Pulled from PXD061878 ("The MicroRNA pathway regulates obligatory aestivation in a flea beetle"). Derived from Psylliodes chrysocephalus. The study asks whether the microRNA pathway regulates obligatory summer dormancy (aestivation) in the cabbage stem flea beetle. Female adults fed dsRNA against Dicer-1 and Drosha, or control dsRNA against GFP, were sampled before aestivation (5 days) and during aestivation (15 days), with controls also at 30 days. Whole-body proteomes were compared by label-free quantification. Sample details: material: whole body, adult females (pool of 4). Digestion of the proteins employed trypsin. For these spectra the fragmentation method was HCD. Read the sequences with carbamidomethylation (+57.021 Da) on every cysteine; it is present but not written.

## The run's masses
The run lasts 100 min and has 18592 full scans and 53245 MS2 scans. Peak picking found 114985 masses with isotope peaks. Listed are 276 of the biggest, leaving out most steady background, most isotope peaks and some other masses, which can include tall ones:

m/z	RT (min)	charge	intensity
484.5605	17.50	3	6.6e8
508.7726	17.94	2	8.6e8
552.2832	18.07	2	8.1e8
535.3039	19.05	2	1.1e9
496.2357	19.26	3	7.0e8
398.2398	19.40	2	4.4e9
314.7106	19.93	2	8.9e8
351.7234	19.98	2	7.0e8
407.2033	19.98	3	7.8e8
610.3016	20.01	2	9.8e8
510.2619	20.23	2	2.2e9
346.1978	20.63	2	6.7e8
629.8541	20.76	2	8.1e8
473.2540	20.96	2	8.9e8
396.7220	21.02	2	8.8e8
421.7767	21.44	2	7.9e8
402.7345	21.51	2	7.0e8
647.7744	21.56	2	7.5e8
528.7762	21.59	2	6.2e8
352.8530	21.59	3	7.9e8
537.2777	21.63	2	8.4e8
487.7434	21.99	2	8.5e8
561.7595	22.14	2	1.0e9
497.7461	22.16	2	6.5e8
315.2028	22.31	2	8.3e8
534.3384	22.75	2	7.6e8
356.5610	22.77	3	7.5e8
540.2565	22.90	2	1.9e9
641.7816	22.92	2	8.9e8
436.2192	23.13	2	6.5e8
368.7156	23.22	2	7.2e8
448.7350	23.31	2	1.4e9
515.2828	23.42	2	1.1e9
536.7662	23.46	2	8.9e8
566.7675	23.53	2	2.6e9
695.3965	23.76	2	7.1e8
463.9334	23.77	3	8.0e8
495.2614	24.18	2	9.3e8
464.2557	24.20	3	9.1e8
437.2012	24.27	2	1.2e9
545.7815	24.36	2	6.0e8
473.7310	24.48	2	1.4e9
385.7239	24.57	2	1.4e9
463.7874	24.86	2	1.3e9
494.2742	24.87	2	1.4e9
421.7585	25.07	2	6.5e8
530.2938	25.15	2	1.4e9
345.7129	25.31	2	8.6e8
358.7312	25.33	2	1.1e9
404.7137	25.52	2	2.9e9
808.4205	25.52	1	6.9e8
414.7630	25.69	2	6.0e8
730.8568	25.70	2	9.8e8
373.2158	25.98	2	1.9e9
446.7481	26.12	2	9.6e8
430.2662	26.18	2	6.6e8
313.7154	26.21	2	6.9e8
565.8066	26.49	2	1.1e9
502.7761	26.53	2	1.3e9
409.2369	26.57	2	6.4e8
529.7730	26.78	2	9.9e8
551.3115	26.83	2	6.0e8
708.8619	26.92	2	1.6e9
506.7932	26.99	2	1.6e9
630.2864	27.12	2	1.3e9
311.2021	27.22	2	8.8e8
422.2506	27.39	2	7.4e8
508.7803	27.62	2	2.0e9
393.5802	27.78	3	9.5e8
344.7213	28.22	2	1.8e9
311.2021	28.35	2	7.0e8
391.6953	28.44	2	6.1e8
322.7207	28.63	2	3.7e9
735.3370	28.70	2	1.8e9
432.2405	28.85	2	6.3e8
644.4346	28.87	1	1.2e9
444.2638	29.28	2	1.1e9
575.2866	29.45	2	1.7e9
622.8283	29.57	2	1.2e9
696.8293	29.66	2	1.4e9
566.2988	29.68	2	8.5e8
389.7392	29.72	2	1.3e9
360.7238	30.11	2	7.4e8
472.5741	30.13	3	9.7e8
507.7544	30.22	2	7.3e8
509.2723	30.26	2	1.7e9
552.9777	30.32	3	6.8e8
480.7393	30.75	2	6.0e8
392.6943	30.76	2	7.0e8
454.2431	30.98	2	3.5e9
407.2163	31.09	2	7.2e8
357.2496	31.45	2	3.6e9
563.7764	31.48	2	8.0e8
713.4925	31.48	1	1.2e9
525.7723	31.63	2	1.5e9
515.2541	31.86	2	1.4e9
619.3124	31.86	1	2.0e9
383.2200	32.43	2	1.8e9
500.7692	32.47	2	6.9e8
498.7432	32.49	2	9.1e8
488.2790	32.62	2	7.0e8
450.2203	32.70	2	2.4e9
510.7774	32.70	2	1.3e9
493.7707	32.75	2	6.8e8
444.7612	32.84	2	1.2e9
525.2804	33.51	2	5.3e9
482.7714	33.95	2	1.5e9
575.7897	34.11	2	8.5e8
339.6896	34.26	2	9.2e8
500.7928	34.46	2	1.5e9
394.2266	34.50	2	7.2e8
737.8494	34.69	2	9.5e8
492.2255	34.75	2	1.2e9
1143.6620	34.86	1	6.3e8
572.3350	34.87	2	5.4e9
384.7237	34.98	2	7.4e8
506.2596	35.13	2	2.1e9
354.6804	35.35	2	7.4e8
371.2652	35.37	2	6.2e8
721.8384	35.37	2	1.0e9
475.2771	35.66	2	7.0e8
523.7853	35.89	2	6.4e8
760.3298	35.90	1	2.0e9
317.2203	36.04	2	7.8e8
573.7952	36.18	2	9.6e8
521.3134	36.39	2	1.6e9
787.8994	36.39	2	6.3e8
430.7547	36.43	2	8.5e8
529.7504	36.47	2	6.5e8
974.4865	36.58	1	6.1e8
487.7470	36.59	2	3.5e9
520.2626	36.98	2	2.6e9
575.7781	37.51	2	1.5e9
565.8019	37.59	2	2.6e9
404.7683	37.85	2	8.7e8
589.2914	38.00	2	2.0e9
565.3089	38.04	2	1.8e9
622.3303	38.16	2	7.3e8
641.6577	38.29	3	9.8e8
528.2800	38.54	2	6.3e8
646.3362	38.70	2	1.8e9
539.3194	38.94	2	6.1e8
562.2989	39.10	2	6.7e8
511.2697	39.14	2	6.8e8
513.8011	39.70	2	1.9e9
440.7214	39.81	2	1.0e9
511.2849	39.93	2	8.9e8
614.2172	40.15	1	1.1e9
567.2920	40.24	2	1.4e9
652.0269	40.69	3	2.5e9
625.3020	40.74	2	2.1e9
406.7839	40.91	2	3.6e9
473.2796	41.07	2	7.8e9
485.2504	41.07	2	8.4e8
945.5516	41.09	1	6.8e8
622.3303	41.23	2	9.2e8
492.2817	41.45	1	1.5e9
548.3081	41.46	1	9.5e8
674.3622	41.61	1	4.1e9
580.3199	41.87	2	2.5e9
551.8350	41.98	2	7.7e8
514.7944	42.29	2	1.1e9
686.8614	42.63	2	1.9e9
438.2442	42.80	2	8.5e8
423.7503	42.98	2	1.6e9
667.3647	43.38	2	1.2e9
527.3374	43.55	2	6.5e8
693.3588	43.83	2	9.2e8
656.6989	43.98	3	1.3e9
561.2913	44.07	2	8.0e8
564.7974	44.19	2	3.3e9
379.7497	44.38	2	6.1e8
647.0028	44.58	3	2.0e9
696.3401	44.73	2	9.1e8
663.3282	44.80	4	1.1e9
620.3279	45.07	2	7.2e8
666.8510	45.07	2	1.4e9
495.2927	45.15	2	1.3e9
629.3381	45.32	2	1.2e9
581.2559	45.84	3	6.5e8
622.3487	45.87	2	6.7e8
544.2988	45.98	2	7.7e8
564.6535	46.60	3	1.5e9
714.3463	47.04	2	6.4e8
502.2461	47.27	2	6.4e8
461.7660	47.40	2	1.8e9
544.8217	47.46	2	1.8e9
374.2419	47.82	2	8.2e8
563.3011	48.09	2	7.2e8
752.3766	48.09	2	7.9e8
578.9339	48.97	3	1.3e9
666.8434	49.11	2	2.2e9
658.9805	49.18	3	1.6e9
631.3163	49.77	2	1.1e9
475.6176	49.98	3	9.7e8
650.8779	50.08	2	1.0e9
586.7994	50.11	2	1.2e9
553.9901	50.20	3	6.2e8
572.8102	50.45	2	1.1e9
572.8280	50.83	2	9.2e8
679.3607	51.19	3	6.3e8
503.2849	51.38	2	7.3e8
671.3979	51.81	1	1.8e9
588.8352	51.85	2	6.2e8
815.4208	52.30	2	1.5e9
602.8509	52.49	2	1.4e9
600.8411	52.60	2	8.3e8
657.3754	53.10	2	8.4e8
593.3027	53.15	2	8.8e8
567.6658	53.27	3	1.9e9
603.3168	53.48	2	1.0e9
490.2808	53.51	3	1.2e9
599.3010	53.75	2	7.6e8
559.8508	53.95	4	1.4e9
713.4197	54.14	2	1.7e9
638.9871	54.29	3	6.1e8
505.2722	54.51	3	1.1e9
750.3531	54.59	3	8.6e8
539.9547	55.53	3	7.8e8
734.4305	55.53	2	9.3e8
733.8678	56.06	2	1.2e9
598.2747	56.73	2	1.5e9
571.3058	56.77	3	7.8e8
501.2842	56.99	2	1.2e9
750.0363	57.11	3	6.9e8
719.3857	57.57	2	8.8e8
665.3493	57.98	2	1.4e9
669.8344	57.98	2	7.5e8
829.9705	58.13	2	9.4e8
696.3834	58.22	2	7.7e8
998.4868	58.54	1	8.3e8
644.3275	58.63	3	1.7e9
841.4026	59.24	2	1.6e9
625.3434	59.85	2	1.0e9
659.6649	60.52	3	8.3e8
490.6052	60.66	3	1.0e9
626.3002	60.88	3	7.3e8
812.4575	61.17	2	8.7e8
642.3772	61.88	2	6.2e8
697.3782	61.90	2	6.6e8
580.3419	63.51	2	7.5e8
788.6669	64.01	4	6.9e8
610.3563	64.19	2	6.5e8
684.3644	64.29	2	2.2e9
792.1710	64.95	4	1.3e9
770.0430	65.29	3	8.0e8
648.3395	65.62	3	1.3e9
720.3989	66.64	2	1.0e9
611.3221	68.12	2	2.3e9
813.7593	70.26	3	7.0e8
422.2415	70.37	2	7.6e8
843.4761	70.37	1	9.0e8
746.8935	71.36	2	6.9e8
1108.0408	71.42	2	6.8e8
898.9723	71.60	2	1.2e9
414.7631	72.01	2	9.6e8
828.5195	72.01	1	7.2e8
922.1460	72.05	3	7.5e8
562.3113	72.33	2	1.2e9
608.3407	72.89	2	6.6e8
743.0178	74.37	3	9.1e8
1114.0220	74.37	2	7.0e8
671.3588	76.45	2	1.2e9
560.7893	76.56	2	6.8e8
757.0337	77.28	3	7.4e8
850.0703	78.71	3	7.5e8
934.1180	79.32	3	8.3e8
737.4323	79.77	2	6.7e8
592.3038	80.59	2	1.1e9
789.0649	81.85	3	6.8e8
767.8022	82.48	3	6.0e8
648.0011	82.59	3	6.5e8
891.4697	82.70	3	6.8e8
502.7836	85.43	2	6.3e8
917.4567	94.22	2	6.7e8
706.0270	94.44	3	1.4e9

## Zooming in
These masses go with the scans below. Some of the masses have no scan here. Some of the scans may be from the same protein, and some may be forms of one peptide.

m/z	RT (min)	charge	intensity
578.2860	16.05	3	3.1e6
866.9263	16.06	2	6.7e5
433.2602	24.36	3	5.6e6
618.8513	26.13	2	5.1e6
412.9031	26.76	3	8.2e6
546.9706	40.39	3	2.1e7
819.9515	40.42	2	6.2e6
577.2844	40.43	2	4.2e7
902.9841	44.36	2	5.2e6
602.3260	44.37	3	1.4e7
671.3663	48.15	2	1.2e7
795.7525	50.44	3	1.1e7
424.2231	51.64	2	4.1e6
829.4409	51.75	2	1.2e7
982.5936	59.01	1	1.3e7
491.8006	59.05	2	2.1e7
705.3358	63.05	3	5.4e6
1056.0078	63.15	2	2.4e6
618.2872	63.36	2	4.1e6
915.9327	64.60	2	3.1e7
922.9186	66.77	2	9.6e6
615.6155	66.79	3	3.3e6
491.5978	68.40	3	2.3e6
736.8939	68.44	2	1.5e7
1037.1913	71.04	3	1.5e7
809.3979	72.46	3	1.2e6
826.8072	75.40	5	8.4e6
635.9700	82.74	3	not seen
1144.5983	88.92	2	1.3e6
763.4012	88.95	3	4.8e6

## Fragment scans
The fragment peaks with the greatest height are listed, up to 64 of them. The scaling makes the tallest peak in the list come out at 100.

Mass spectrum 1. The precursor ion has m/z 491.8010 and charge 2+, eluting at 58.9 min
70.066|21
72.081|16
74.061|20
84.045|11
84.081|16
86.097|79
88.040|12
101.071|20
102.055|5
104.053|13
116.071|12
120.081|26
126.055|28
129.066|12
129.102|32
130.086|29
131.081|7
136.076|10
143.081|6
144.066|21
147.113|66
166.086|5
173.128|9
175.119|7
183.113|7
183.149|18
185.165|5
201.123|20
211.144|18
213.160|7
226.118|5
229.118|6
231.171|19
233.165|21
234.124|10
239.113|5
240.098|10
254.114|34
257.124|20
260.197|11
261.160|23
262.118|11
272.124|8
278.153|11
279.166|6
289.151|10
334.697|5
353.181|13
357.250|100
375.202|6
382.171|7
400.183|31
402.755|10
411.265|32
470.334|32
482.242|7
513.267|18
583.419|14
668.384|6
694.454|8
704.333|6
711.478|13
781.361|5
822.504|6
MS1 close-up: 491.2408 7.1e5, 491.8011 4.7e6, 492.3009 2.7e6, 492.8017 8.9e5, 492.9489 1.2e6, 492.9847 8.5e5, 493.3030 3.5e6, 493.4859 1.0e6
Ions assigned: 147.113 -> y1 +K, 260.197 -> y2 +I, 357.250 -> y3 +P, 470.334 -> y4 +L, 583.419 -> y5 +L, 711.478 -> y6 +Q, 144.066 -> b1 +(ac)-T, 272.124 -> b2 +Q, 400.183 -> b3 +Q, 513.267 -> b4 +L, 129.102 -> y1-H2O, 130.086 -> y1-NH3, 694.454 -> y6-NH3, 822.504 -> y7-NH3, 254.114 -> b2-H2O, 382.171 -> b3-H2O, 116.071 -> a1, 183.149 -> int LP-CO, 211.144 -> int LP, 257.124 -> int QQ, 70.066 -> imm. P, 74.061 -> imm. T, 84.045 -> imm. Q-NH3, 84.081 -> imm. K-NH3, 86.097 -> imm. L/I, 101.071 -> imm. Q
Call: (ac)-TQQLLPIK
Estimated probability: 0.99

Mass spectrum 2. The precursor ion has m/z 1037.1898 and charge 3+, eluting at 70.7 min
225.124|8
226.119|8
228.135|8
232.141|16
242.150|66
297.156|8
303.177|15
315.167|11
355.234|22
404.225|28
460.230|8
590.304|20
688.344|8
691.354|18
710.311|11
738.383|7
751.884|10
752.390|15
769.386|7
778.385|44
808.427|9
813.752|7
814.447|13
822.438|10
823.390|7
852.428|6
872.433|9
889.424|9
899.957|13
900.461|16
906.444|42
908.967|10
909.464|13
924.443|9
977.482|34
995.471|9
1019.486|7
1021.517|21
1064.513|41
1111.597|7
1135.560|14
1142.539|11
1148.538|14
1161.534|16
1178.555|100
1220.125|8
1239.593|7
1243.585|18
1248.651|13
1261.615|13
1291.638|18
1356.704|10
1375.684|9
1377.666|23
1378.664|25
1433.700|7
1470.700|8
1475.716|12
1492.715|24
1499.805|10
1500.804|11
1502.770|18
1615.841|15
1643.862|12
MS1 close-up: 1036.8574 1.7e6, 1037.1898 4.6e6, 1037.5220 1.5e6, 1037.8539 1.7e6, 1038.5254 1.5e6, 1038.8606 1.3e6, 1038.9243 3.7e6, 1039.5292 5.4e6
Ions assigned: 710.311 -> y6, 823.390 -> y7 +L, 924.443 -> y8 +T, 995.471 -> y9 +A, 1142.539 -> y10 +F, 1243.585 -> y11 +T, 1470.700 -> y13 +NI, 1239.593 -> b11, 769.386 -> b14^2+ +INA
Call: FQEHLQLTNAGINATNITFATLTMESDK isolated at M+1
Estimated probability: 0.85

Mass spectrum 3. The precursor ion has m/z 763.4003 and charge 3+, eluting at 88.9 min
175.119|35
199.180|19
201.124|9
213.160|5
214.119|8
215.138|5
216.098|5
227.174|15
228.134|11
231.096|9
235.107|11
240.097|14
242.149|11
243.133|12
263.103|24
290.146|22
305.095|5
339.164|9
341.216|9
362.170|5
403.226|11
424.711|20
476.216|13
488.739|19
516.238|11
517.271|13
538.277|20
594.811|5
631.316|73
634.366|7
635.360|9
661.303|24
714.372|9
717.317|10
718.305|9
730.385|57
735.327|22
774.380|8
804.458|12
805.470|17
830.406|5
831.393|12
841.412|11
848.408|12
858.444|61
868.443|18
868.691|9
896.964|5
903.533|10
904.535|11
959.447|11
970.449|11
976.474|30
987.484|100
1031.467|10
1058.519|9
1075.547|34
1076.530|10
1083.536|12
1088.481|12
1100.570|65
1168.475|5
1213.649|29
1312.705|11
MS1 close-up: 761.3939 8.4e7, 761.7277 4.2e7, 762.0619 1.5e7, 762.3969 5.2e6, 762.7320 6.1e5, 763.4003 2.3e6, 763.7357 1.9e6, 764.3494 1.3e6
Ions assigned: 175.119 -> y1 +R, 290.146 -> y2 +D, 403.226 -> y3 +L, 517.271 -> y4 +N, 631.316 -> y5 +N, 730.385 -> y6 +V, 858.444 -> y7 +Q, 987.484 -> y8 +E, 1100.570 -> y9 +I, 1213.649 -> y10 +L, 1312.705 -> y11 +V, 263.103 -> b2 +FD, 362.170 -> b3 +V, 476.216 -> b4 +N, 735.327 -> b7 +TSA, 848.408 -> b8 +I, 976.474 -> b9 +Q, 1075.547 -> b10 +V, 841.412 -> y7-NH3, 970.449 -> y8-NH3, 1083.536 -> y9-NH3, 717.317 -> b7-H2O, 718.305 -> b7-NH3, 830.406 -> b8-H2O, 831.393 -> b8-NH3, 959.447 -> b9-NH3, 1058.519 -> b10-NH3, 235.107 -> a2, 199.180 -> int LI-CO, 213.160 -> int VL, 214.119 -> int VN, 215.138 -> int IE-CO, 216.098 -> int NT, 227.174 -> int LI, 228.134 -> int QV, 242.149 -> int IQ, 243.133 -> int IE, 341.216 -> int IQV
Call: FDVNTSAIQVLIEQVNNLDR
Estimated probability: 0.99

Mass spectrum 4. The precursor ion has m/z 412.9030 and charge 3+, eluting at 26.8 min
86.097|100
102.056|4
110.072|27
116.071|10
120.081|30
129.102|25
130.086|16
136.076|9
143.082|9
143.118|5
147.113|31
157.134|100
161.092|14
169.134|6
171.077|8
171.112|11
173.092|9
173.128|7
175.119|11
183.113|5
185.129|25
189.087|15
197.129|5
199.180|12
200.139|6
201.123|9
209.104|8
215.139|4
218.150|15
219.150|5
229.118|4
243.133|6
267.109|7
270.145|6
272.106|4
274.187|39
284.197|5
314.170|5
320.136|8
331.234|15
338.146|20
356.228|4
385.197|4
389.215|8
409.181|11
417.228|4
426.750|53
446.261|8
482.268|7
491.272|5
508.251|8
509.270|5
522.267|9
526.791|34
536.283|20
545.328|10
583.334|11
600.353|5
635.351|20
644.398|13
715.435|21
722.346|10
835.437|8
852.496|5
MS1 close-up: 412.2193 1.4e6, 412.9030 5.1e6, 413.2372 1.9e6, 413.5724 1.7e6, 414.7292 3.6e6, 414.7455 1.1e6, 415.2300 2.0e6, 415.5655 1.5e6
Ions assigned: 147.113 -> y1 +K, 218.150 -> y2 +A, 331.234 -> y3 +L, 446.261 -> y4 +D, 545.328 -> y5 +V, 644.398 -> y6 +V, 715.435 -> y7 +A, 852.496 -> y8 +H, 426.750 -> y8^2+, 491.272 -> y9^2+ +E, 526.791 -> y10^2+ +A, 583.334 -> y11^2+ +L, 185.129 -> b2 +AL, 522.267 -> b5 +AEH, 129.102 -> y1-H2O, 130.086 -> y1-NH3, 200.139 -> y2-H2O, 201.123 -> y2-NH3, 482.268 -> y9-H2O^2+, 157.134 -> a2, 143.118 -> int AV-CO, 171.112 -> int AV, 209.104 -> int HA, 229.118 -> int DL, 267.109 -> int EH, 314.170 -> int LAE, 320.136 -> int AEH-H2O, 338.146 -> int AEH, 409.181 -> int AEHA, 86.097 -> imm. L/I, 102.056 -> imm. E, 110.072 -> imm. H
Call: ALAEHAVVDLAK
Estimated probability: 0.99

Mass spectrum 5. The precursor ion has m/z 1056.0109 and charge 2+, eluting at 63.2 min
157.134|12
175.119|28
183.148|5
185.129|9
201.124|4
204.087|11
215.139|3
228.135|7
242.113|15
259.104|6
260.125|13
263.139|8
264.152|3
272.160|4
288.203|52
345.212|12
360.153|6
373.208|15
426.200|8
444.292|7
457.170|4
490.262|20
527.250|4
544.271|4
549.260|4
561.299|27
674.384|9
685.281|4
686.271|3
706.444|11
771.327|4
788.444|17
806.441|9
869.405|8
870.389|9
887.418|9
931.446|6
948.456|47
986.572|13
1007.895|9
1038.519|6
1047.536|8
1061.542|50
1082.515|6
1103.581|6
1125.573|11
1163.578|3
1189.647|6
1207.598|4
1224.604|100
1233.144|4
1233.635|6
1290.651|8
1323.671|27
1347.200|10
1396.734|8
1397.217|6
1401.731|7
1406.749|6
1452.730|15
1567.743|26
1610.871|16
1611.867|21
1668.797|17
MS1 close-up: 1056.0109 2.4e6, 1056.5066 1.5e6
Ions assigned: 175.119 -> y1 +R, 288.203 -> y2 +I, 490.262 -> y4 +SD, 561.299 -> y5 +A, 674.384 -> y6 +L, 948.456 -> y8 +CN, 1061.542 -> y9 +L, 1224.604 -> y10 +Y, 1323.671 -> y11 +V, 1452.730 -> y12 +E, 1567.743 -> y13 +D, 1668.797 -> y14 +T, 185.129 -> b2 +AL, 272.160 -> b3 +S, 544.271 -> b6 +GNT, 887.418 -> b9 +DEV, 426.200 -> b5-NH3, 527.250 -> b6-NH3, 869.405 -> b9-H2O, 870.389 -> b9-NH3, 157.134 -> a2, 201.124 -> int LS, 228.135 -> int NL, 259.104 -> int SGN, 263.139 -> int VY, 360.153 -> int SGNT
Call: ALSGNTDEVYLCNLASDIR
Estimated probability: 0.99

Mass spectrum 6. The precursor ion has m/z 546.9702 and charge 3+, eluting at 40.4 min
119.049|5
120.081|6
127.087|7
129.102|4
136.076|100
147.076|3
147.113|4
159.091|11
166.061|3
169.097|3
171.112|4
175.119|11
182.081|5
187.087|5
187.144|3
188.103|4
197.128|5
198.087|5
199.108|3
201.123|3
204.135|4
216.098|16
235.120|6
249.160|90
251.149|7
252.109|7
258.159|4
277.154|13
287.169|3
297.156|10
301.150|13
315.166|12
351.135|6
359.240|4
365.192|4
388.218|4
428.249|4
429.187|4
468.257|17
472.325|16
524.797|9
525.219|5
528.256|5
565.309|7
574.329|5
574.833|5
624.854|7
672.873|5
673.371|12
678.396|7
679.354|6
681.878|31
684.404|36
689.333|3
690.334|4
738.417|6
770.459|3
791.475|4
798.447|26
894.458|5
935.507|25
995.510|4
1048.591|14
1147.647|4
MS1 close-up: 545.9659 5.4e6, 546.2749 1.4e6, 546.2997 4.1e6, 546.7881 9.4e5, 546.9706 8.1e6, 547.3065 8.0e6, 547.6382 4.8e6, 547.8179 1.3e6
Ions assigned: 175.119 -> y1 +R, 359.240 -> y3 +AL, 472.325 -> y4 +L, 684.404 -> y6 +PD, 798.447 -> y7 +N, 935.507 -> y8 +H, 468.257 -> y8^2+, 1048.591 -> y9 +L, 524.797 -> y9^2+, 1147.647 -> y10 +V, 574.329 -> y10^2+, 624.854 -> y11^2+ +T, 681.878 -> y12^2+ +N, 738.417 -> y13^2+ +I, 277.154 -> b2 +YI, 672.873 -> y12-H2O^2+, 673.371 -> y12-NH3^2+, 249.160 -> a2, 188.103 -> int NT-CO, 198.087 -> int NT-H2O, 201.123 -> int TV, 216.098 -> int NT, 251.149 -> int LH, 252.109 -> int HN, 297.156 -> int NTV-H2O, 315.166 -> int NTV, 365.192 -> int LHN, 428.249 -> int INTV, 136.076 -> imm. Y, 574.833 -> y10^2+ iso1
Call: YINTVLHNPDLALR
Estimated probability: 0.99

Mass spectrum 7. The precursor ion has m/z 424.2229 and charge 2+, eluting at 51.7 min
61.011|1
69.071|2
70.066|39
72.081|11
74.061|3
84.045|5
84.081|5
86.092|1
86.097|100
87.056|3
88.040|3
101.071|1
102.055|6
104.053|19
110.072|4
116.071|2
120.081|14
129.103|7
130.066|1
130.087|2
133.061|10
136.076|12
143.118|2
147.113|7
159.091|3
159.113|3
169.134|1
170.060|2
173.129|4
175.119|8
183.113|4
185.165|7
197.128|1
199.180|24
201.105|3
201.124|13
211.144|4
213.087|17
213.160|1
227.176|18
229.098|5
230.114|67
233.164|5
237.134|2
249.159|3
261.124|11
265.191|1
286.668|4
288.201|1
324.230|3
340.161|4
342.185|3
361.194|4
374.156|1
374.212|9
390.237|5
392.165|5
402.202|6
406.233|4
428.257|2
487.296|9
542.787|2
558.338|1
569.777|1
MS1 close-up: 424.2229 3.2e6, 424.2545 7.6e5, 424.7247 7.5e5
Ions assigned: 133.061 -> y1 +N, 230.114 -> y2 +P, 227.176 -> b2 +LI, 390.237 -> b3 +Y, 487.296 -> b4 +P, 213.087 -> y2-NH3, 199.180 -> a2, 261.124 -> int YP, 392.165 -> int YPM, 70.066 -> imm. P, 86.097 -> imm. L/I, 87.056 -> imm. N, 104.053 -> imm. M, 136.076 -> imm. Y
Call: LIYPMPN
Estimated probability: 0.90

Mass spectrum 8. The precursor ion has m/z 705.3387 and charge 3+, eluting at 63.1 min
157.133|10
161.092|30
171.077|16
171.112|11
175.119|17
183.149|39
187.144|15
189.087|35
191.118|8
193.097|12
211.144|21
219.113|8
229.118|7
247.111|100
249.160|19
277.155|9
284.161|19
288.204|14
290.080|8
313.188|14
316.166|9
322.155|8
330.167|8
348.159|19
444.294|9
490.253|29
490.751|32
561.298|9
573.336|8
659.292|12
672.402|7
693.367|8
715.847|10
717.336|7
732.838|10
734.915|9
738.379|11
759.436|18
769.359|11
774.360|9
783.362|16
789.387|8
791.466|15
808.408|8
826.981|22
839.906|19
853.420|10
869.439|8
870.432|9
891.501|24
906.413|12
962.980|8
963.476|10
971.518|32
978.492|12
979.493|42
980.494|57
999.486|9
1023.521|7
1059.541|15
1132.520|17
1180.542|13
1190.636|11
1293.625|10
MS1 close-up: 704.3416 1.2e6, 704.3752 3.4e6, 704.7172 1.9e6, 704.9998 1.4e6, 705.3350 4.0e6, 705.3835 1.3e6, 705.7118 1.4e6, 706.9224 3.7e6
Ions assigned: 175.119 -> y1 +R, 288.204 -> y2 +I, 490.253 -> y4 +SD, 561.298 -> y5 +A, 659.292 -> b7, 157.133 -> a2
Call: ALSGNTDEVYLCN(deam)LASDIR isolated at M+2
Estimated probability: 0.40
Lower-ranked matches: ALSGN(deam)TDEVYLCNLASDIR isolated at M+2 (confidence 0.10)

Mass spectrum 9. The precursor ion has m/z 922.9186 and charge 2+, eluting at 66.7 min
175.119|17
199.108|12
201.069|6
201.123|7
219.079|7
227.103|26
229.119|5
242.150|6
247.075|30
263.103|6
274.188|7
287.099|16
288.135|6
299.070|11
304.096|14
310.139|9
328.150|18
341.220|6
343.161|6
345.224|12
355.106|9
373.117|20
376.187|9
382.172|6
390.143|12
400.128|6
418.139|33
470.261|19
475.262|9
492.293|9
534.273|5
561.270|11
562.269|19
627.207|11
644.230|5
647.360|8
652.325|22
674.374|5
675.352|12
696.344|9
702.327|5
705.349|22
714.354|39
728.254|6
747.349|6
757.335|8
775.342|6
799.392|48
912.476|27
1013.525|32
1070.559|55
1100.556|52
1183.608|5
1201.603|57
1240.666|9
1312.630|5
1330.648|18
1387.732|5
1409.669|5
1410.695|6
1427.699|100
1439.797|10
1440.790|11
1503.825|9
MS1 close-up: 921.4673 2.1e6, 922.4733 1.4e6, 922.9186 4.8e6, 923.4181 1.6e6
Ions assigned: 175.119 -> y1 +R, 274.188 -> y2 +V, 345.224 -> y3 +A, 492.293 -> y4 +F, 652.325 -> y5 +C, 799.392 -> y6 +F, 912.476 -> y7 +L, 1013.525 -> y8 +T, 1100.556 -> y9 +S, 1201.603 -> y10 +T, 1330.648 -> y11 +E, 1427.699 -> y12 +P, 714.354 -> y12^2+, 247.075 -> b2 +MD, 304.096 -> b3 +G, 418.139 -> b4 +N, 644.230 -> b6 +PE, 475.262 -> y4-NH3, 1312.630 -> y11-H2O, 705.349 -> y12-H2O^2+, 400.128 -> b4-H2O, 627.207 -> b6-NH3, 728.254 -> b7-NH3, 219.079 -> a2, 390.143 -> a4, 199.108 -> int PE-CO, 227.103 -> int PE, 287.099 -> int DGN, 310.139 -> int PET-H2O, 328.150 -> int PET
Call: MDGNPETSTLFCFAVR
Estimated probability: 0.99
Further peaks fit a co-eluting peptide: GPDGMFGIPQAAIDSVNR (2+), giving 775.342 -> b8, 1070.559 -> y10, 1240.666 -> y12, 1387.732 -> y13

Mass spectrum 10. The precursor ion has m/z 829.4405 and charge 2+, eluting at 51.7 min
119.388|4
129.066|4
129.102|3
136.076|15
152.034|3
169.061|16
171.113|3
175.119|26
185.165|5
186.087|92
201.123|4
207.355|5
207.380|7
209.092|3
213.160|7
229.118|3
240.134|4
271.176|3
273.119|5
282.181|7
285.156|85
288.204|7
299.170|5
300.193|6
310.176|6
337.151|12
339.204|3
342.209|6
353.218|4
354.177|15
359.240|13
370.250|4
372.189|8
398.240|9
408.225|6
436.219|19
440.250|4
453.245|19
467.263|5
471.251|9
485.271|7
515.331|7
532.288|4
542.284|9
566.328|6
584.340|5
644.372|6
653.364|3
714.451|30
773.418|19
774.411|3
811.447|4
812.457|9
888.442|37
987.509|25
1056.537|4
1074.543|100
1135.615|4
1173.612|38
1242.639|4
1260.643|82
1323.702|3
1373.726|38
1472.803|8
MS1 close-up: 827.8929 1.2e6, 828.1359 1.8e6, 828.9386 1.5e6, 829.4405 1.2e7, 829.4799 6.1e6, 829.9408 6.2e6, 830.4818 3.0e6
Ions assigned: 175.119 -> y1 +R, 288.204 -> y2 +I, 515.331 -> y4 +NI, 644.372 -> y5 +E, 773.418 -> y6 +E, 888.442 -> y7 +D, 987.509 -> y8 +V, 1074.543 -> y9 +S, 1173.612 -> y10 +V, 1260.643 -> y11 +S, 1373.726 -> y12 +L, 1472.803 -> y13 +V, 186.087 -> b2 +GQ, 285.156 -> b3 +V, 398.240 -> b4 +L, 485.271 -> b5 +S, 584.340 -> b6 +V, 271.176 -> y2-NH3, 1056.537 -> y9-H2O, 1242.639 -> y11-H2O, 169.061 -> b2-NH3, 467.263 -> b5-H2O, 566.328 -> b6-H2O, 653.364 -> b7-H2O, 185.165 -> int VL-CO, 201.123 -> int LS, 213.160 -> int VL, 282.181 -> int VLS-H2O, 300.193 -> int VLS
Call: GQVLSVSVDEENIIR
Estimated probability: 0.99

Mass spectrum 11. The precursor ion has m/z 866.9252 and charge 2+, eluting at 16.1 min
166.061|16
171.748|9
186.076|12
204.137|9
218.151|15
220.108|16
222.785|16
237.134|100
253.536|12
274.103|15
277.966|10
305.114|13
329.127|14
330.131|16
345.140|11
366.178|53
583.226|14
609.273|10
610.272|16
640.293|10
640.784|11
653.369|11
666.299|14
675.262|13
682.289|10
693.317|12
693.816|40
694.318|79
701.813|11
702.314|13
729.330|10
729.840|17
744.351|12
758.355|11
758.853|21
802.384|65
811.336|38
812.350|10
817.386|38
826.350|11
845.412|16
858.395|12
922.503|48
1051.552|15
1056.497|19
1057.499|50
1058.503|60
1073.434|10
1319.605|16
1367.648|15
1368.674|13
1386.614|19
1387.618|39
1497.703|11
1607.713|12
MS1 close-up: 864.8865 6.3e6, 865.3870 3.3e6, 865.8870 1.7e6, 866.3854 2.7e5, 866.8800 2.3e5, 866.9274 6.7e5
Ions assigned: 218.151 -> y2 +AK, 653.369 -> y6, 922.503 -> y9 +PAT, 1051.552 -> y10 +E, 1367.648 -> y13 +GCV, 817.386 -> y15^2+ +HE, 237.134 -> b2 +VH, 366.178 -> b3 +E, 583.226 -> b5 +GC, 682.289 -> b6 +V, 811.336 -> b7 +E, 609.273 -> b11^2+, 666.299 -> b12^2+ +N, 701.813 -> b13^2+ +A, 758.355 -> b14^2+ +L, 1497.703 -> b14-H2O, 702.314 -> b13^2+ iso1
Call: VHEGCVEPATHNALAK
Estimated probability: 0.99

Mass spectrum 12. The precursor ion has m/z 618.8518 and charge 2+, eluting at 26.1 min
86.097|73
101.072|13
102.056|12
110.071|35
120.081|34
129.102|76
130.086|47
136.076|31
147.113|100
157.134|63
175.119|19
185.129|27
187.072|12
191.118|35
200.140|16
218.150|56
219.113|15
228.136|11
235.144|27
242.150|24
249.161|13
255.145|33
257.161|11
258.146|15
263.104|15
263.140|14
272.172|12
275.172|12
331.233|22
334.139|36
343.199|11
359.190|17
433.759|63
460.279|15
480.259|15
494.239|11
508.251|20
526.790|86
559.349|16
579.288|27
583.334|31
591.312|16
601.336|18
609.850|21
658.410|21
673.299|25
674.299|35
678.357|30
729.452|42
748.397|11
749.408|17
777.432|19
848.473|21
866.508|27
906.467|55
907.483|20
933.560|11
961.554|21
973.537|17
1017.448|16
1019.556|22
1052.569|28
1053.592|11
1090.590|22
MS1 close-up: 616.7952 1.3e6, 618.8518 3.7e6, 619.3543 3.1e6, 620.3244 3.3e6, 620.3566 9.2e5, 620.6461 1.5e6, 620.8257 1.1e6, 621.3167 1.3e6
Ions assigned: 147.113 -> y1 +K, 218.150 -> y2 +A, 331.233 -> y3 +L, 460.279 -> y4 +E, 559.349 -> y5 +V, 658.410 -> y6 +V, 729.452 -> y7 +A, 866.508 -> y8 +H, 433.759 -> y8^2+, 1052.569 -> y10 +GE, 526.790 -> y10^2+, 583.334 -> y11^2+ +L, 185.129 -> b2 +AL, 242.150 -> b3 +G, 508.251 -> b5 +EH, 579.288 -> b6 +A, 678.357 -> b7 +V, 777.432 -> b8 +V, 906.467 -> b9 +E, 1019.556 -> b10 +L, 1090.590 -> b11 +A, 129.102 -> y1-H2O, 130.086 -> y1-NH3, 200.140 -> y2-H2O, 157.134 -> a2, 480.259 -> a5, 609.850 -> p-H2O^2+, 187.072 -> int GE, 86.097 -> imm. L/I, 102.056 -> imm. E, 110.071 -> imm. H
Call: ALGEHAVVELAK
Estimated probability: 0.99

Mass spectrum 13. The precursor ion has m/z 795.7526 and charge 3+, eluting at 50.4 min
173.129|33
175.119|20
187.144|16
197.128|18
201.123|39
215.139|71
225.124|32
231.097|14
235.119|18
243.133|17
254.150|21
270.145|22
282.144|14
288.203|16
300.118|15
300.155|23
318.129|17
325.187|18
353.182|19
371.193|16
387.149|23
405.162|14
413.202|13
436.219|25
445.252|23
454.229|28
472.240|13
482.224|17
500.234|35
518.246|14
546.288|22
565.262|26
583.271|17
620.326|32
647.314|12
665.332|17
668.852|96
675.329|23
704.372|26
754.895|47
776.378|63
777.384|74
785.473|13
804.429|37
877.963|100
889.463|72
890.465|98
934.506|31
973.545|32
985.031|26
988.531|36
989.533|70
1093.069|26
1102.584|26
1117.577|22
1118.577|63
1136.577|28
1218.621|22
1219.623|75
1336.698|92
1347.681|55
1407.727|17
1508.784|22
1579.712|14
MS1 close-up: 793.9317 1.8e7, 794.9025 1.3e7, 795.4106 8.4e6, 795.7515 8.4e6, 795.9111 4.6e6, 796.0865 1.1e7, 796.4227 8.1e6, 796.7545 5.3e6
Ions assigned: 175.119 -> y1 +R, 445.252 -> y4 +GVN, 973.545 -> y10, 1102.584 -> y11 +E, 620.326 -> y12^2+ +H, 1336.698 -> y13 +P, 668.852 -> y13^2+, 1407.727 -> y14 +A, 704.372 -> y14^2+, 1508.784 -> y15 +T, 754.895 -> y15^2+, 804.429 -> y16^2+ +V, 877.963 -> y17^2+ +F, 934.506 -> y18^2+ +I, 985.031 -> y19^2+ +T, 1093.069 -> y21^2+ +SE, 1136.577 -> y22^2+ +S, 201.123 -> b2 +IS, 518.246 -> b5 +SET, 270.145 -> b3-H2O, 500.234 -> b5-H2O, 173.129 -> a2, 300.118 -> int SET-H2O, 318.129 -> int SET, 405.162 -> int SSET
Call: ISSETIFVTAPHESTGGIIGVNR
Estimated probability: 0.99

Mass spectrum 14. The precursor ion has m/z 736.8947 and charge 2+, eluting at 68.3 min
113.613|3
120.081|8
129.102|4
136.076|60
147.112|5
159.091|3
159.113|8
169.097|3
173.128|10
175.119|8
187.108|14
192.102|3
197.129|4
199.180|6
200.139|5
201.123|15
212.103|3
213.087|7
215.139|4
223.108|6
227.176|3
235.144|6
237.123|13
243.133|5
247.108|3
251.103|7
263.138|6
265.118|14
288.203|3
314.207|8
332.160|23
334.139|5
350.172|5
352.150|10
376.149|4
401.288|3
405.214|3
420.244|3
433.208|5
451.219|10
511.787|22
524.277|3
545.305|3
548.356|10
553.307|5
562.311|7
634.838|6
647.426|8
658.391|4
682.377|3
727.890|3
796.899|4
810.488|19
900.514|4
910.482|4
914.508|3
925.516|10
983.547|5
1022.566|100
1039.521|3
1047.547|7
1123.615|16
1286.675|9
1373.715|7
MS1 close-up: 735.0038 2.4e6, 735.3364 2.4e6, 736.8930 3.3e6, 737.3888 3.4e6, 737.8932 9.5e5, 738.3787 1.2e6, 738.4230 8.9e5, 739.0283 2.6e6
Ions assigned: 175.119 -> y1 +R, 288.203 -> y2 +L, 401.288 -> y3 +L, 548.356 -> y4 +F, 647.426 -> y5 +V, 810.488 -> y6 +Y, 925.516 -> y7 +D, 1022.566 -> y8 +P, 511.787 -> y8^2+, 1123.615 -> y9 +T, 562.311 -> y9^2+, 1286.675 -> y10 +Y, 1373.715 -> y11 +S, 187.108 -> b2 +VS, 350.172 -> b3 +Y, 451.219 -> b4 +T, 553.307 -> y9-H2O^2+, 634.838 -> y10-H2O^2+, 169.097 -> b2-H2O, 332.160 -> b3-H2O, 433.208 -> b4-H2O, 159.113 -> a2, 727.890 -> p-H2O^2+, 199.180 -> int LL-CO, 213.087 -> int PD, 223.108 -> int SY-CO, 227.176 -> int LL, 235.144 -> int YV-CO, 237.123 -> int YT-CO, 247.108 -> int YT-H2O, 251.103 -> int SY, 263.138 -> int YV, 265.118 -> int YT, 334.139 -> int SYT-H2O, 352.150 -> int SYT, 376.149 -> int PDY, 120.081 -> imm. F, 136.076 -> imm. Y
Call: VSYTPDYVFLLR
Estimated probability: 0.99

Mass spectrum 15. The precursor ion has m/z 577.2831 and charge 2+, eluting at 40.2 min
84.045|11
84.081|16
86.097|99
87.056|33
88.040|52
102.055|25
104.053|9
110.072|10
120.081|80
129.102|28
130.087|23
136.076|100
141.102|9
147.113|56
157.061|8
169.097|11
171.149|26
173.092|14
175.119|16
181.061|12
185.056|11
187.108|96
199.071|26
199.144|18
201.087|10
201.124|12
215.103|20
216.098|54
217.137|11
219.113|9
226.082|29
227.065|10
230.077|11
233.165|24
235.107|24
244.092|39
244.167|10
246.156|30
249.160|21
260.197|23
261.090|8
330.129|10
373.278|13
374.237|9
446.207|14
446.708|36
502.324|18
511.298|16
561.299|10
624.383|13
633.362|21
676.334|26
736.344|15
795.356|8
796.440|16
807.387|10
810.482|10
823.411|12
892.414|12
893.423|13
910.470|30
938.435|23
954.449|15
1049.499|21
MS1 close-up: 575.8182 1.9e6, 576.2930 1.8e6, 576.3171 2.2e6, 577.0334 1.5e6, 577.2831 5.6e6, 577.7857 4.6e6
Ions assigned: 147.113 -> y1 +K, 260.197 -> y2 +I, 373.278 -> y3 +L, 502.324 -> y4 +E, 633.362 -> y5 +M, 910.470 -> y7 +NY, 244.092 -> b2 +NE, 129.102 -> y1-H2O, 130.087 -> y1-NH3, 226.082 -> b2-H2O, 227.065 -> b2-NH3, 87.056 -> a1, 216.098 -> a2, 84.045 -> imm. E-H2O, 84.081 -> imm. K-NH3, 86.097 -> imm. L/I, 102.055 -> imm. E, 104.053 -> imm. M, 136.076 -> imm. Y
Call: NENYMELIK
Estimated probability: 0.99

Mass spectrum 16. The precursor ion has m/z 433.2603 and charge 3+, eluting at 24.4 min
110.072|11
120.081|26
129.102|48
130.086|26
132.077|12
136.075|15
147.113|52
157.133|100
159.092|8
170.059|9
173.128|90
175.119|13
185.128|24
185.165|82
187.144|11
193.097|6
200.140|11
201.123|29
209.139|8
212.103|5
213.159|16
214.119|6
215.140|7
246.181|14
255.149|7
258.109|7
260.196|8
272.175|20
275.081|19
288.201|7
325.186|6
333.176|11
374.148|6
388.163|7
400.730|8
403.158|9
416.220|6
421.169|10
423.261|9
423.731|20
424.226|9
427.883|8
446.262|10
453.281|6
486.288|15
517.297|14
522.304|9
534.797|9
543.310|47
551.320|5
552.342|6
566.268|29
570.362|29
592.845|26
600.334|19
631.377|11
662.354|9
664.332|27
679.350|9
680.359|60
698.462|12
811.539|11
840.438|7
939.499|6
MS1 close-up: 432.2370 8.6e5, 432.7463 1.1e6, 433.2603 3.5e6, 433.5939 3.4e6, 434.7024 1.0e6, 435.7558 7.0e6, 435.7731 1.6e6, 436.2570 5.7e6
Ions assigned: none made
Call: no peptide assigned

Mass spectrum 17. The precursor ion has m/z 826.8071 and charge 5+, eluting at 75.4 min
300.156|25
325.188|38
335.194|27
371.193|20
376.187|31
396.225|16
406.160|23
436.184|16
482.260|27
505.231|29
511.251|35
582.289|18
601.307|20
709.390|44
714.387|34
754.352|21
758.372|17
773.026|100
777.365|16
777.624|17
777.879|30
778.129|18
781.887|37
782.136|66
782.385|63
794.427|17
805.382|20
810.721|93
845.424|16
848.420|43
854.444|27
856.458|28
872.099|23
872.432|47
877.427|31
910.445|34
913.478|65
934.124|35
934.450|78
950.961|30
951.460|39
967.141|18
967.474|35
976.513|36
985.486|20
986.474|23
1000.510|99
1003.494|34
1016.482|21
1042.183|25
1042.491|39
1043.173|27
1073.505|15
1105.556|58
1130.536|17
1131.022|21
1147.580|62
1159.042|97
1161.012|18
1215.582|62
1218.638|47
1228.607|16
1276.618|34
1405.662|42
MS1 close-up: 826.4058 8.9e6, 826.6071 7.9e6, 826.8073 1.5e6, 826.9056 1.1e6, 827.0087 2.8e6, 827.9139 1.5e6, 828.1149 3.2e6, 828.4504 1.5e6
Ions assigned: 436.184 -> y3 +CEK, 758.372 -> y12^2+, 877.427 -> y14^2+ +TH, 950.961 -> y15^2+ +F, 1016.482 -> y16^2+ +M, 1073.505 -> y17^2+ +N, 1130.536 -> y18^2+ +N, 1159.042 -> y19^2+ +G, 773.026 -> y19^3+, 1215.582 -> y20^2+ +L, 810.721 -> y20^3+, 848.420 -> y21^3+ +I, 872.099 -> y22^3+ +A, 910.445 -> y23^3+ +D, 934.124 -> y24^3+ +A, 967.141 -> y25^3+ +V, 1042.183 -> y27^3+ +PQ, 601.307 -> b5, 714.387 -> b6 +L, 845.424 -> b7 +M, 1003.494 -> b9 +SA, 1228.607 -> b11 +PQ, 967.474 -> y8-NH3, 985.486 -> b9-H2O, 986.474 -> b9-NH3, 300.156 -> int DAI, 325.188 -> int PQV, 371.193 -> int ADAI, 396.225 -> int APQV, 511.251 -> int PQVAD, 582.289 -> int PQVADA, 872.432 -> y22^3+ iso1, 934.450 -> y24^3+ iso1, 951.460 -> y15^2+ iso1
Call: LLEMNLMSAPQVADAILGNNMFTHYDRPHVAQLCEK isolated at M+3
Estimated probability: 0.98

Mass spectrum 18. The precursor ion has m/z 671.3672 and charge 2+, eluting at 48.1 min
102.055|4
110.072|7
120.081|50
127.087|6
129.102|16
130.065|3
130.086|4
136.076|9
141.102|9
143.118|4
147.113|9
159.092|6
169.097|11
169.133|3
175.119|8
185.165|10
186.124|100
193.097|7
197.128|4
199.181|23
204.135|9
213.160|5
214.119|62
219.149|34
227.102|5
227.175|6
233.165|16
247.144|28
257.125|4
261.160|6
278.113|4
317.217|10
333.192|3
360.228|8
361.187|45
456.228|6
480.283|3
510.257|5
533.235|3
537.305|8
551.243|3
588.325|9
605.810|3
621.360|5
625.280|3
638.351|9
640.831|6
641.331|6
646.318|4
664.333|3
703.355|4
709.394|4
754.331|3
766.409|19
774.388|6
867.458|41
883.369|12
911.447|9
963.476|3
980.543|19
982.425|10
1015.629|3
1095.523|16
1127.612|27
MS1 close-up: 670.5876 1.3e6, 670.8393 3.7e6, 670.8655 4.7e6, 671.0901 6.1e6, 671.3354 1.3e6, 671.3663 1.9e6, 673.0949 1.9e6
Ions assigned: 147.113 -> y1 +K, 204.135 -> y2 +G, 317.217 -> y3 +L, 480.283 -> y4 +Y, 537.305 -> y5 +G, 638.351 -> y6 +T, 709.394 -> y7 +A, 766.409 -> y8 +G, 867.458 -> y9 +T, 980.543 -> y10 +I, 1127.612 -> y11 +F, 214.119 -> b2 +NV, 361.187 -> b3 +F, 129.102 -> y1-H2O, 130.086 -> y1-NH3, 186.124 -> a2, 333.192 -> a3, 219.149 -> int VF-CO, 233.165 -> int FI-CO, 247.144 -> int VF, 261.160 -> int FI, 360.228 -> int VFI, 120.081 -> imm. F, 136.076 -> imm. Y
Call: NVFITGATGYLGK isolated at M+1
Estimated probability: 0.99

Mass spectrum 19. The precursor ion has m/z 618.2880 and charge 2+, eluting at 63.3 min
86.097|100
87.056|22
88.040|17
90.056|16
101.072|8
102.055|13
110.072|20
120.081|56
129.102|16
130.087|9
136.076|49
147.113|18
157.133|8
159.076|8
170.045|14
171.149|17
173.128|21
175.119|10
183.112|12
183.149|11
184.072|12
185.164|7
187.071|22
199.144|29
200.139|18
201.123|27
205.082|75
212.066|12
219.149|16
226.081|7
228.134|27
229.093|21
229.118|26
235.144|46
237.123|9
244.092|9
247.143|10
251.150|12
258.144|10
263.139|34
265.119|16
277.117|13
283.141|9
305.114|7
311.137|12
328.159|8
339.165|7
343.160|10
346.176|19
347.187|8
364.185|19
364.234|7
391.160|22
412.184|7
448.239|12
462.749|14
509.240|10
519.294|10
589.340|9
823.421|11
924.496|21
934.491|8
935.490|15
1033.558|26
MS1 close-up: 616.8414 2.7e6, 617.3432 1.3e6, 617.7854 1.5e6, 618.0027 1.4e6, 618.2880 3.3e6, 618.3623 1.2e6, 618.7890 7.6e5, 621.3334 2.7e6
Ions assigned: 90.056 -> y1 +A, 205.082 -> y2 +D, 263.139 -> b2 +VY, 364.185 -> b3 +T, 187.071 -> y2-H2O, 346.176 -> b3-H2O, 509.240 -> b4-H2O, 235.144 -> a2, 343.160 -> int NLD, 391.160 -> int FEN, 412.184 -> int TYF, 86.097 -> imm. L/I, 87.056 -> imm. N, 88.040 -> imm. D, 102.055 -> imm. E, 120.081 -> imm. F, 136.076 -> imm. Y
Call: VYTYFENLDA isolated at M+1
Estimated probability: 0.50

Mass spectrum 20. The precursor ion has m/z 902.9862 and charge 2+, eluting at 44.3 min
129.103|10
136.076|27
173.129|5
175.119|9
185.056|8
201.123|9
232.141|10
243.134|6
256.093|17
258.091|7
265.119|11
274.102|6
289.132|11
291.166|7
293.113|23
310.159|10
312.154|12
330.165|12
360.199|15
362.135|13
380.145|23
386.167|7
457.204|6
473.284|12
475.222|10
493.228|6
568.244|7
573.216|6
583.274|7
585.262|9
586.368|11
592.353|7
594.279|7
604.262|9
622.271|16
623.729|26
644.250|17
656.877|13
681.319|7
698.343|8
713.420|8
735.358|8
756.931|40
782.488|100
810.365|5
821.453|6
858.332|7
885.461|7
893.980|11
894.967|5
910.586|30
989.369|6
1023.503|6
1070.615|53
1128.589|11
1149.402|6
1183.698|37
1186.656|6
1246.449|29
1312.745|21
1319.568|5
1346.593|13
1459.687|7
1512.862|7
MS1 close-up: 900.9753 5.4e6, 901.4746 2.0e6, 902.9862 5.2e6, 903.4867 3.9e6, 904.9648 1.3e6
Ions assigned: 175.119 -> y1 +R, 232.141 -> y2 +G, 360.199 -> y3 +Q, 473.284 -> y4 +L, 586.368 -> y5 +L, 782.488 -> y7 +PV, 910.586 -> y8 +K, 1070.615 -> y9 +C, 1183.698 -> y10 +L, 592.353 -> y10^2+, 1312.745 -> y11 +E, 656.877 -> y11^2+, 713.420 -> y12^2+ +L, 1512.862 -> y13 +S, 756.931 -> y13^2+, 821.453 -> y14^2+ +E, 293.113 -> b2 +YE, 380.145 -> b3 +S, 493.228 -> b4 +L, 622.271 -> b5 +E, 735.358 -> b6 +L, 362.135 -> b3-H2O, 475.222 -> b4-H2O, 604.262 -> b5-H2O, 265.119 -> a2, 594.279 -> a5, 893.980 -> p-H2O^2+, 173.129 -> int SL-CO, 201.123 -> int SL, 243.134 -> int LE, 289.132 -> int CK, 312.154 -> int ESL-H2O, 330.165 -> int ESL, 136.076 -> imm. Y
Call: YESLELCKPVLLQGR
Estimated probability: 0.99

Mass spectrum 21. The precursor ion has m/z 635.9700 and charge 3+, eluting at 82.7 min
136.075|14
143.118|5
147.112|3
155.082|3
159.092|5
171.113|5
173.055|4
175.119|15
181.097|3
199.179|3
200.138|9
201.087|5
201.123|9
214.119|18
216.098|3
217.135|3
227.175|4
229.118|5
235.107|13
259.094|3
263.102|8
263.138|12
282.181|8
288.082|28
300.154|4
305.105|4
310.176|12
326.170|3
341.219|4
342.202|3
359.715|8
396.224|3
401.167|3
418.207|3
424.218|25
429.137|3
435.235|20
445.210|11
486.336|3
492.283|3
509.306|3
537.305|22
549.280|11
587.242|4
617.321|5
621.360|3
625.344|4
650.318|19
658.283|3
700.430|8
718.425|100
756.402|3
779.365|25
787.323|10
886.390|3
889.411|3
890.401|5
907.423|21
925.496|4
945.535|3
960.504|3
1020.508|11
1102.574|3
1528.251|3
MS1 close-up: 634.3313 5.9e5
Ions assigned: 175.119 -> y1 +R, 435.235 -> y3 +PY, 549.280 -> y4 +N, 650.318 -> y5 +T, 779.365 -> y6 +E, 907.423 -> y7 +Q, 1020.508 -> y8 +L, 173.055 -> b2 +DG, 288.082 -> b3 +D, 401.167 -> b4 +L, 587.242 -> b5 +W, 658.283 -> b6 +A, 787.323 -> b7 +E, 886.390 -> b8 +V, 418.207 -> y3-NH3, 889.411 -> y7-H2O, 890.401 -> y7-NH3, 445.210 -> y7-H2O^2+, 300.154 -> int AEV, 341.219 -> int VLQ, 342.202 -> int EVL, 136.075 -> imm. Y, 159.092 -> imm. W
Call: DGDLWAEVLQETNPYR
Estimated probability: 0.99

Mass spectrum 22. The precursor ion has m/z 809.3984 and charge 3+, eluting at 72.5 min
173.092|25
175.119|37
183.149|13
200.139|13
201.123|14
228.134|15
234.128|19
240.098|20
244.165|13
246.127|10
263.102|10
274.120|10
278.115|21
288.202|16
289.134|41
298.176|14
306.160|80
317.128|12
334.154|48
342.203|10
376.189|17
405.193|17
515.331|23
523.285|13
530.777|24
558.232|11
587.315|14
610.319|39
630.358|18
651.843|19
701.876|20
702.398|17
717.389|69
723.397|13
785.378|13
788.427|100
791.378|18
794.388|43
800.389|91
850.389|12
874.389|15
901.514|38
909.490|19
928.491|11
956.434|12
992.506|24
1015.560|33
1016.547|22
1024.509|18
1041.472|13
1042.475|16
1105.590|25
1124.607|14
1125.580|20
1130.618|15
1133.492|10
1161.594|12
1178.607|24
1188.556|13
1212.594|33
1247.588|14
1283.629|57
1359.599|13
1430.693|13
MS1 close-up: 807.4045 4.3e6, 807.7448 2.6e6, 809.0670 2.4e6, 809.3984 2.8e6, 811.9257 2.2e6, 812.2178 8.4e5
Ions assigned: 175.119 -> y1 +R, 288.202 -> y2 +I, 515.331 -> y4 +LN, 630.358 -> y5 +D, 717.389 -> y6 +S, 788.427 -> y7 +A, 901.514 -> y8 +L, 1015.560 -> y9 +N, 1178.607 -> y10 +Y, 173.092 -> b2 +TA, 874.389 -> b9, 1133.492 -> b11 +VC, 1161.594 -> y10-NH3, 956.434 -> b10-NH3, 1212.594 -> p^2+
Call: TALSGNTNDVCIYNLASDLNIR isolated at M+2
Estimated probability: 0.98

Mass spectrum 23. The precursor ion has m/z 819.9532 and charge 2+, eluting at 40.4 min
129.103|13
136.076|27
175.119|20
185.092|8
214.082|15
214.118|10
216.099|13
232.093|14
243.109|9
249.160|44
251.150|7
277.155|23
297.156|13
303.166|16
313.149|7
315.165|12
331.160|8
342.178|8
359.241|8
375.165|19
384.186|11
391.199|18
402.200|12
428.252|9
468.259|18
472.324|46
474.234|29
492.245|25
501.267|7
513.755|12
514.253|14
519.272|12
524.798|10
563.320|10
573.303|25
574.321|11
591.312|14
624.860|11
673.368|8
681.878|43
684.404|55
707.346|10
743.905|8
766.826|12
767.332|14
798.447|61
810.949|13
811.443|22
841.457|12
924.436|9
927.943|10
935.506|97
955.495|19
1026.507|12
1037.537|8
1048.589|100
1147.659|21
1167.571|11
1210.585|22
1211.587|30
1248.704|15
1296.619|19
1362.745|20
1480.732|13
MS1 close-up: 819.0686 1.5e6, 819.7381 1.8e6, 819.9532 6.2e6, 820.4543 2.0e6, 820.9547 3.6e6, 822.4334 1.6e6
The same neutral mass as scan 6, in a different charge state and at about the same time. Recurring here: scan 6's y7, y8, y8^2+, y9, y9^2+, y10, y11^2+ and y12^2+.
Ions assigned: 175.119 -> y1 +R, 359.241 -> y3 +AL, 472.324 -> y4 +L, 684.404 -> y6 +PD, 798.447 -> y7 +N, 935.506 -> y8 +H, 468.259 -> y8^2+, 1048.589 -> y9 +L, 524.798 -> y9^2+, 1147.659 -> y10 +V, 1248.704 -> y11 +T, 624.860 -> y11^2+, 1362.745 -> y12 +N, 681.878 -> y12^2+, 277.155 -> b2 +YI, 391.199 -> b3 +N, 492.245 -> b4 +T, 591.312 -> b5 +V, 841.457 -> b7 +LH, 955.495 -> b8 +N, 1167.571 -> b10 +PD, 673.368 -> y12-NH3^2+, 474.234 -> b4-H2O, 573.303 -> b5-H2O, 249.160 -> a2, 563.320 -> a5, 810.949 -> p-H2O^2+, 811.443 -> p-NH3^2+, 216.099 -> int NT, 251.150 -> int LH, 297.156 -> int NTV-H2O, 315.165 -> int NTV, 428.252 -> int INTV, 136.076 -> imm. Y
Call: YINTVLHNPDLALR
Estimated probability: 0.99

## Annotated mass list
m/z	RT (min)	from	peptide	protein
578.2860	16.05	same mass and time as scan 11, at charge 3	VHEGCVEPATHNALAK	Clathrin heavy chain (A0A9P0GDL2)
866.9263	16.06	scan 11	VHEGCVEPATHNALAK	Clathrin heavy chain (A0A9P0GDL2)
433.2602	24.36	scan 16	unknown	-
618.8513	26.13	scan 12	ALGEHAVVELAK	a variant or close relative of Fatty acyl-CoA reductase (A0A9P0D8W1)
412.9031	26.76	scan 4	ALAEHAVVDLAK	Fatty acyl-CoA reductase (A0A9P0D8W1)
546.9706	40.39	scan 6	YINTVLHNPDLALR	Clathrin heavy chain (A0A9P0GDL2)
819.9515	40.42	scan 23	YINTVLHNPDLALR	Clathrin heavy chain (A0A9P0GDL2)
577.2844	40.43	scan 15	NENYMELIK	Fatty acyl-CoA reductase (A0A9P0D8W1)
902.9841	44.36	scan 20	YESLELCKPVLLQGR	Clathrin heavy chain (A0A9P0GDL2)
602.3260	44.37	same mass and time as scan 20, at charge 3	YESLELCKPVLLQGR	Clathrin heavy chain (A0A9P0GDL2)
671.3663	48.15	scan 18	NVFITGATGYLGK isolated at M+1	Fatty acyl-CoA reductase (A0A9P0D8W1)
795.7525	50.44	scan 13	ISSETIFVTAPHESTGGIIGVNR	Clathrin heavy chain (A0A9P0GDL2)
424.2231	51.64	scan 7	LIYPMPN	Fatty acyl-CoA reductase (A0A9P0D8W1)
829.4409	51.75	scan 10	GQVLSVSVDEENIIR	Clathrin heavy chain (A0A9P0GDL2)
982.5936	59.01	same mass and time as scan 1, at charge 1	(ac)-TQQLLPIK	Clathrin heavy chain (A0A9P0GDL2)
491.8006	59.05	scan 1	(ac)-TQQLLPIK	Clathrin heavy chain (A0A9P0GDL2)
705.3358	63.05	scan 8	ALSGNTDEVYLCN(deam)LASDIR isolated at M+2 (only a guess)	Fatty acyl-CoA reductase (A0A9P0D8W1), if the peptide is right
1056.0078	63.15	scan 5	ALSGNTDEVYLCNLASDIR	Fatty acyl-CoA reductase (A0A9P0D8W1)
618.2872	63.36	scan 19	VYTYFENLDA isolated at M+1 (uncertain)	Fatty acyl-CoA reductase (A0A9P0D8W1), if the peptide is right
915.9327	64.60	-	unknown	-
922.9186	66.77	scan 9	MDGNPETSTLFCFAVR	Clathrin heavy chain (A0A9P0GDL2)
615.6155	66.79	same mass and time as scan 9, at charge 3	MDGNPETSTLFCFAVR	Clathrin heavy chain (A0A9P0GDL2)
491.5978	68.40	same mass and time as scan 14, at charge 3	VSYTPDYVFLLR	Clathrin heavy chain (A0A9P0GDL2)
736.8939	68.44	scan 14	VSYTPDYVFLLR	Clathrin heavy chain (A0A9P0GDL2)
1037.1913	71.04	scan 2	FQEHLQLTNAGINATNITFATLTMESDK isolated at M+1	Clathrin heavy chain (A0A9P0GDL2)
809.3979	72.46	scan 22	TALSGNTNDVCIYNLASDLNIR isolated at M+2	a variant or close relative of Fatty acyl-CoA reductase (A0A9P0D8W1)
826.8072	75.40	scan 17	LLEMNLMSAPQVADAILGNNMFTHYDRPHVAQLCEK isolated at M+3	Clathrin heavy chain (A0A9P0GDL2)
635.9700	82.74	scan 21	DGDLWAEVLQETNPYR	Clathrin heavy chain (A0A9P0GDL2)
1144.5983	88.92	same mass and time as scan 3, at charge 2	FDVNTSAIQVLIEQVNNLDR	Clathrin heavy chain (A0A9P0GDL2)
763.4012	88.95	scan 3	FDVNTSAIQVLIEQVNNLDR	Clathrin heavy chain (A0A9P0GDL2)

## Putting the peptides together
- Scans 1, 2, 3, 6, 9, 10, 11, 13, 14, 17, 20, 21 and 23: 12 peptides of Clathrin heavy chain (PSYICH_LOCUS11920, A0A9P0GDL2). These scans cover residues 2-37, 213-228, 305-327, 329-357, 437-451, 515-526, 591-626, 873-888, 959-974 and 1082-1101 of its 1684 residues.
- Scans 4, 5, 7, 12, 15, 18 and 22: 7 peptides of Fatty acyl-CoA reductase (PSYICH_LOCUS14378, A0A9P0D8W1) or of its close relatives. Scans 8 and 19 may belong here too.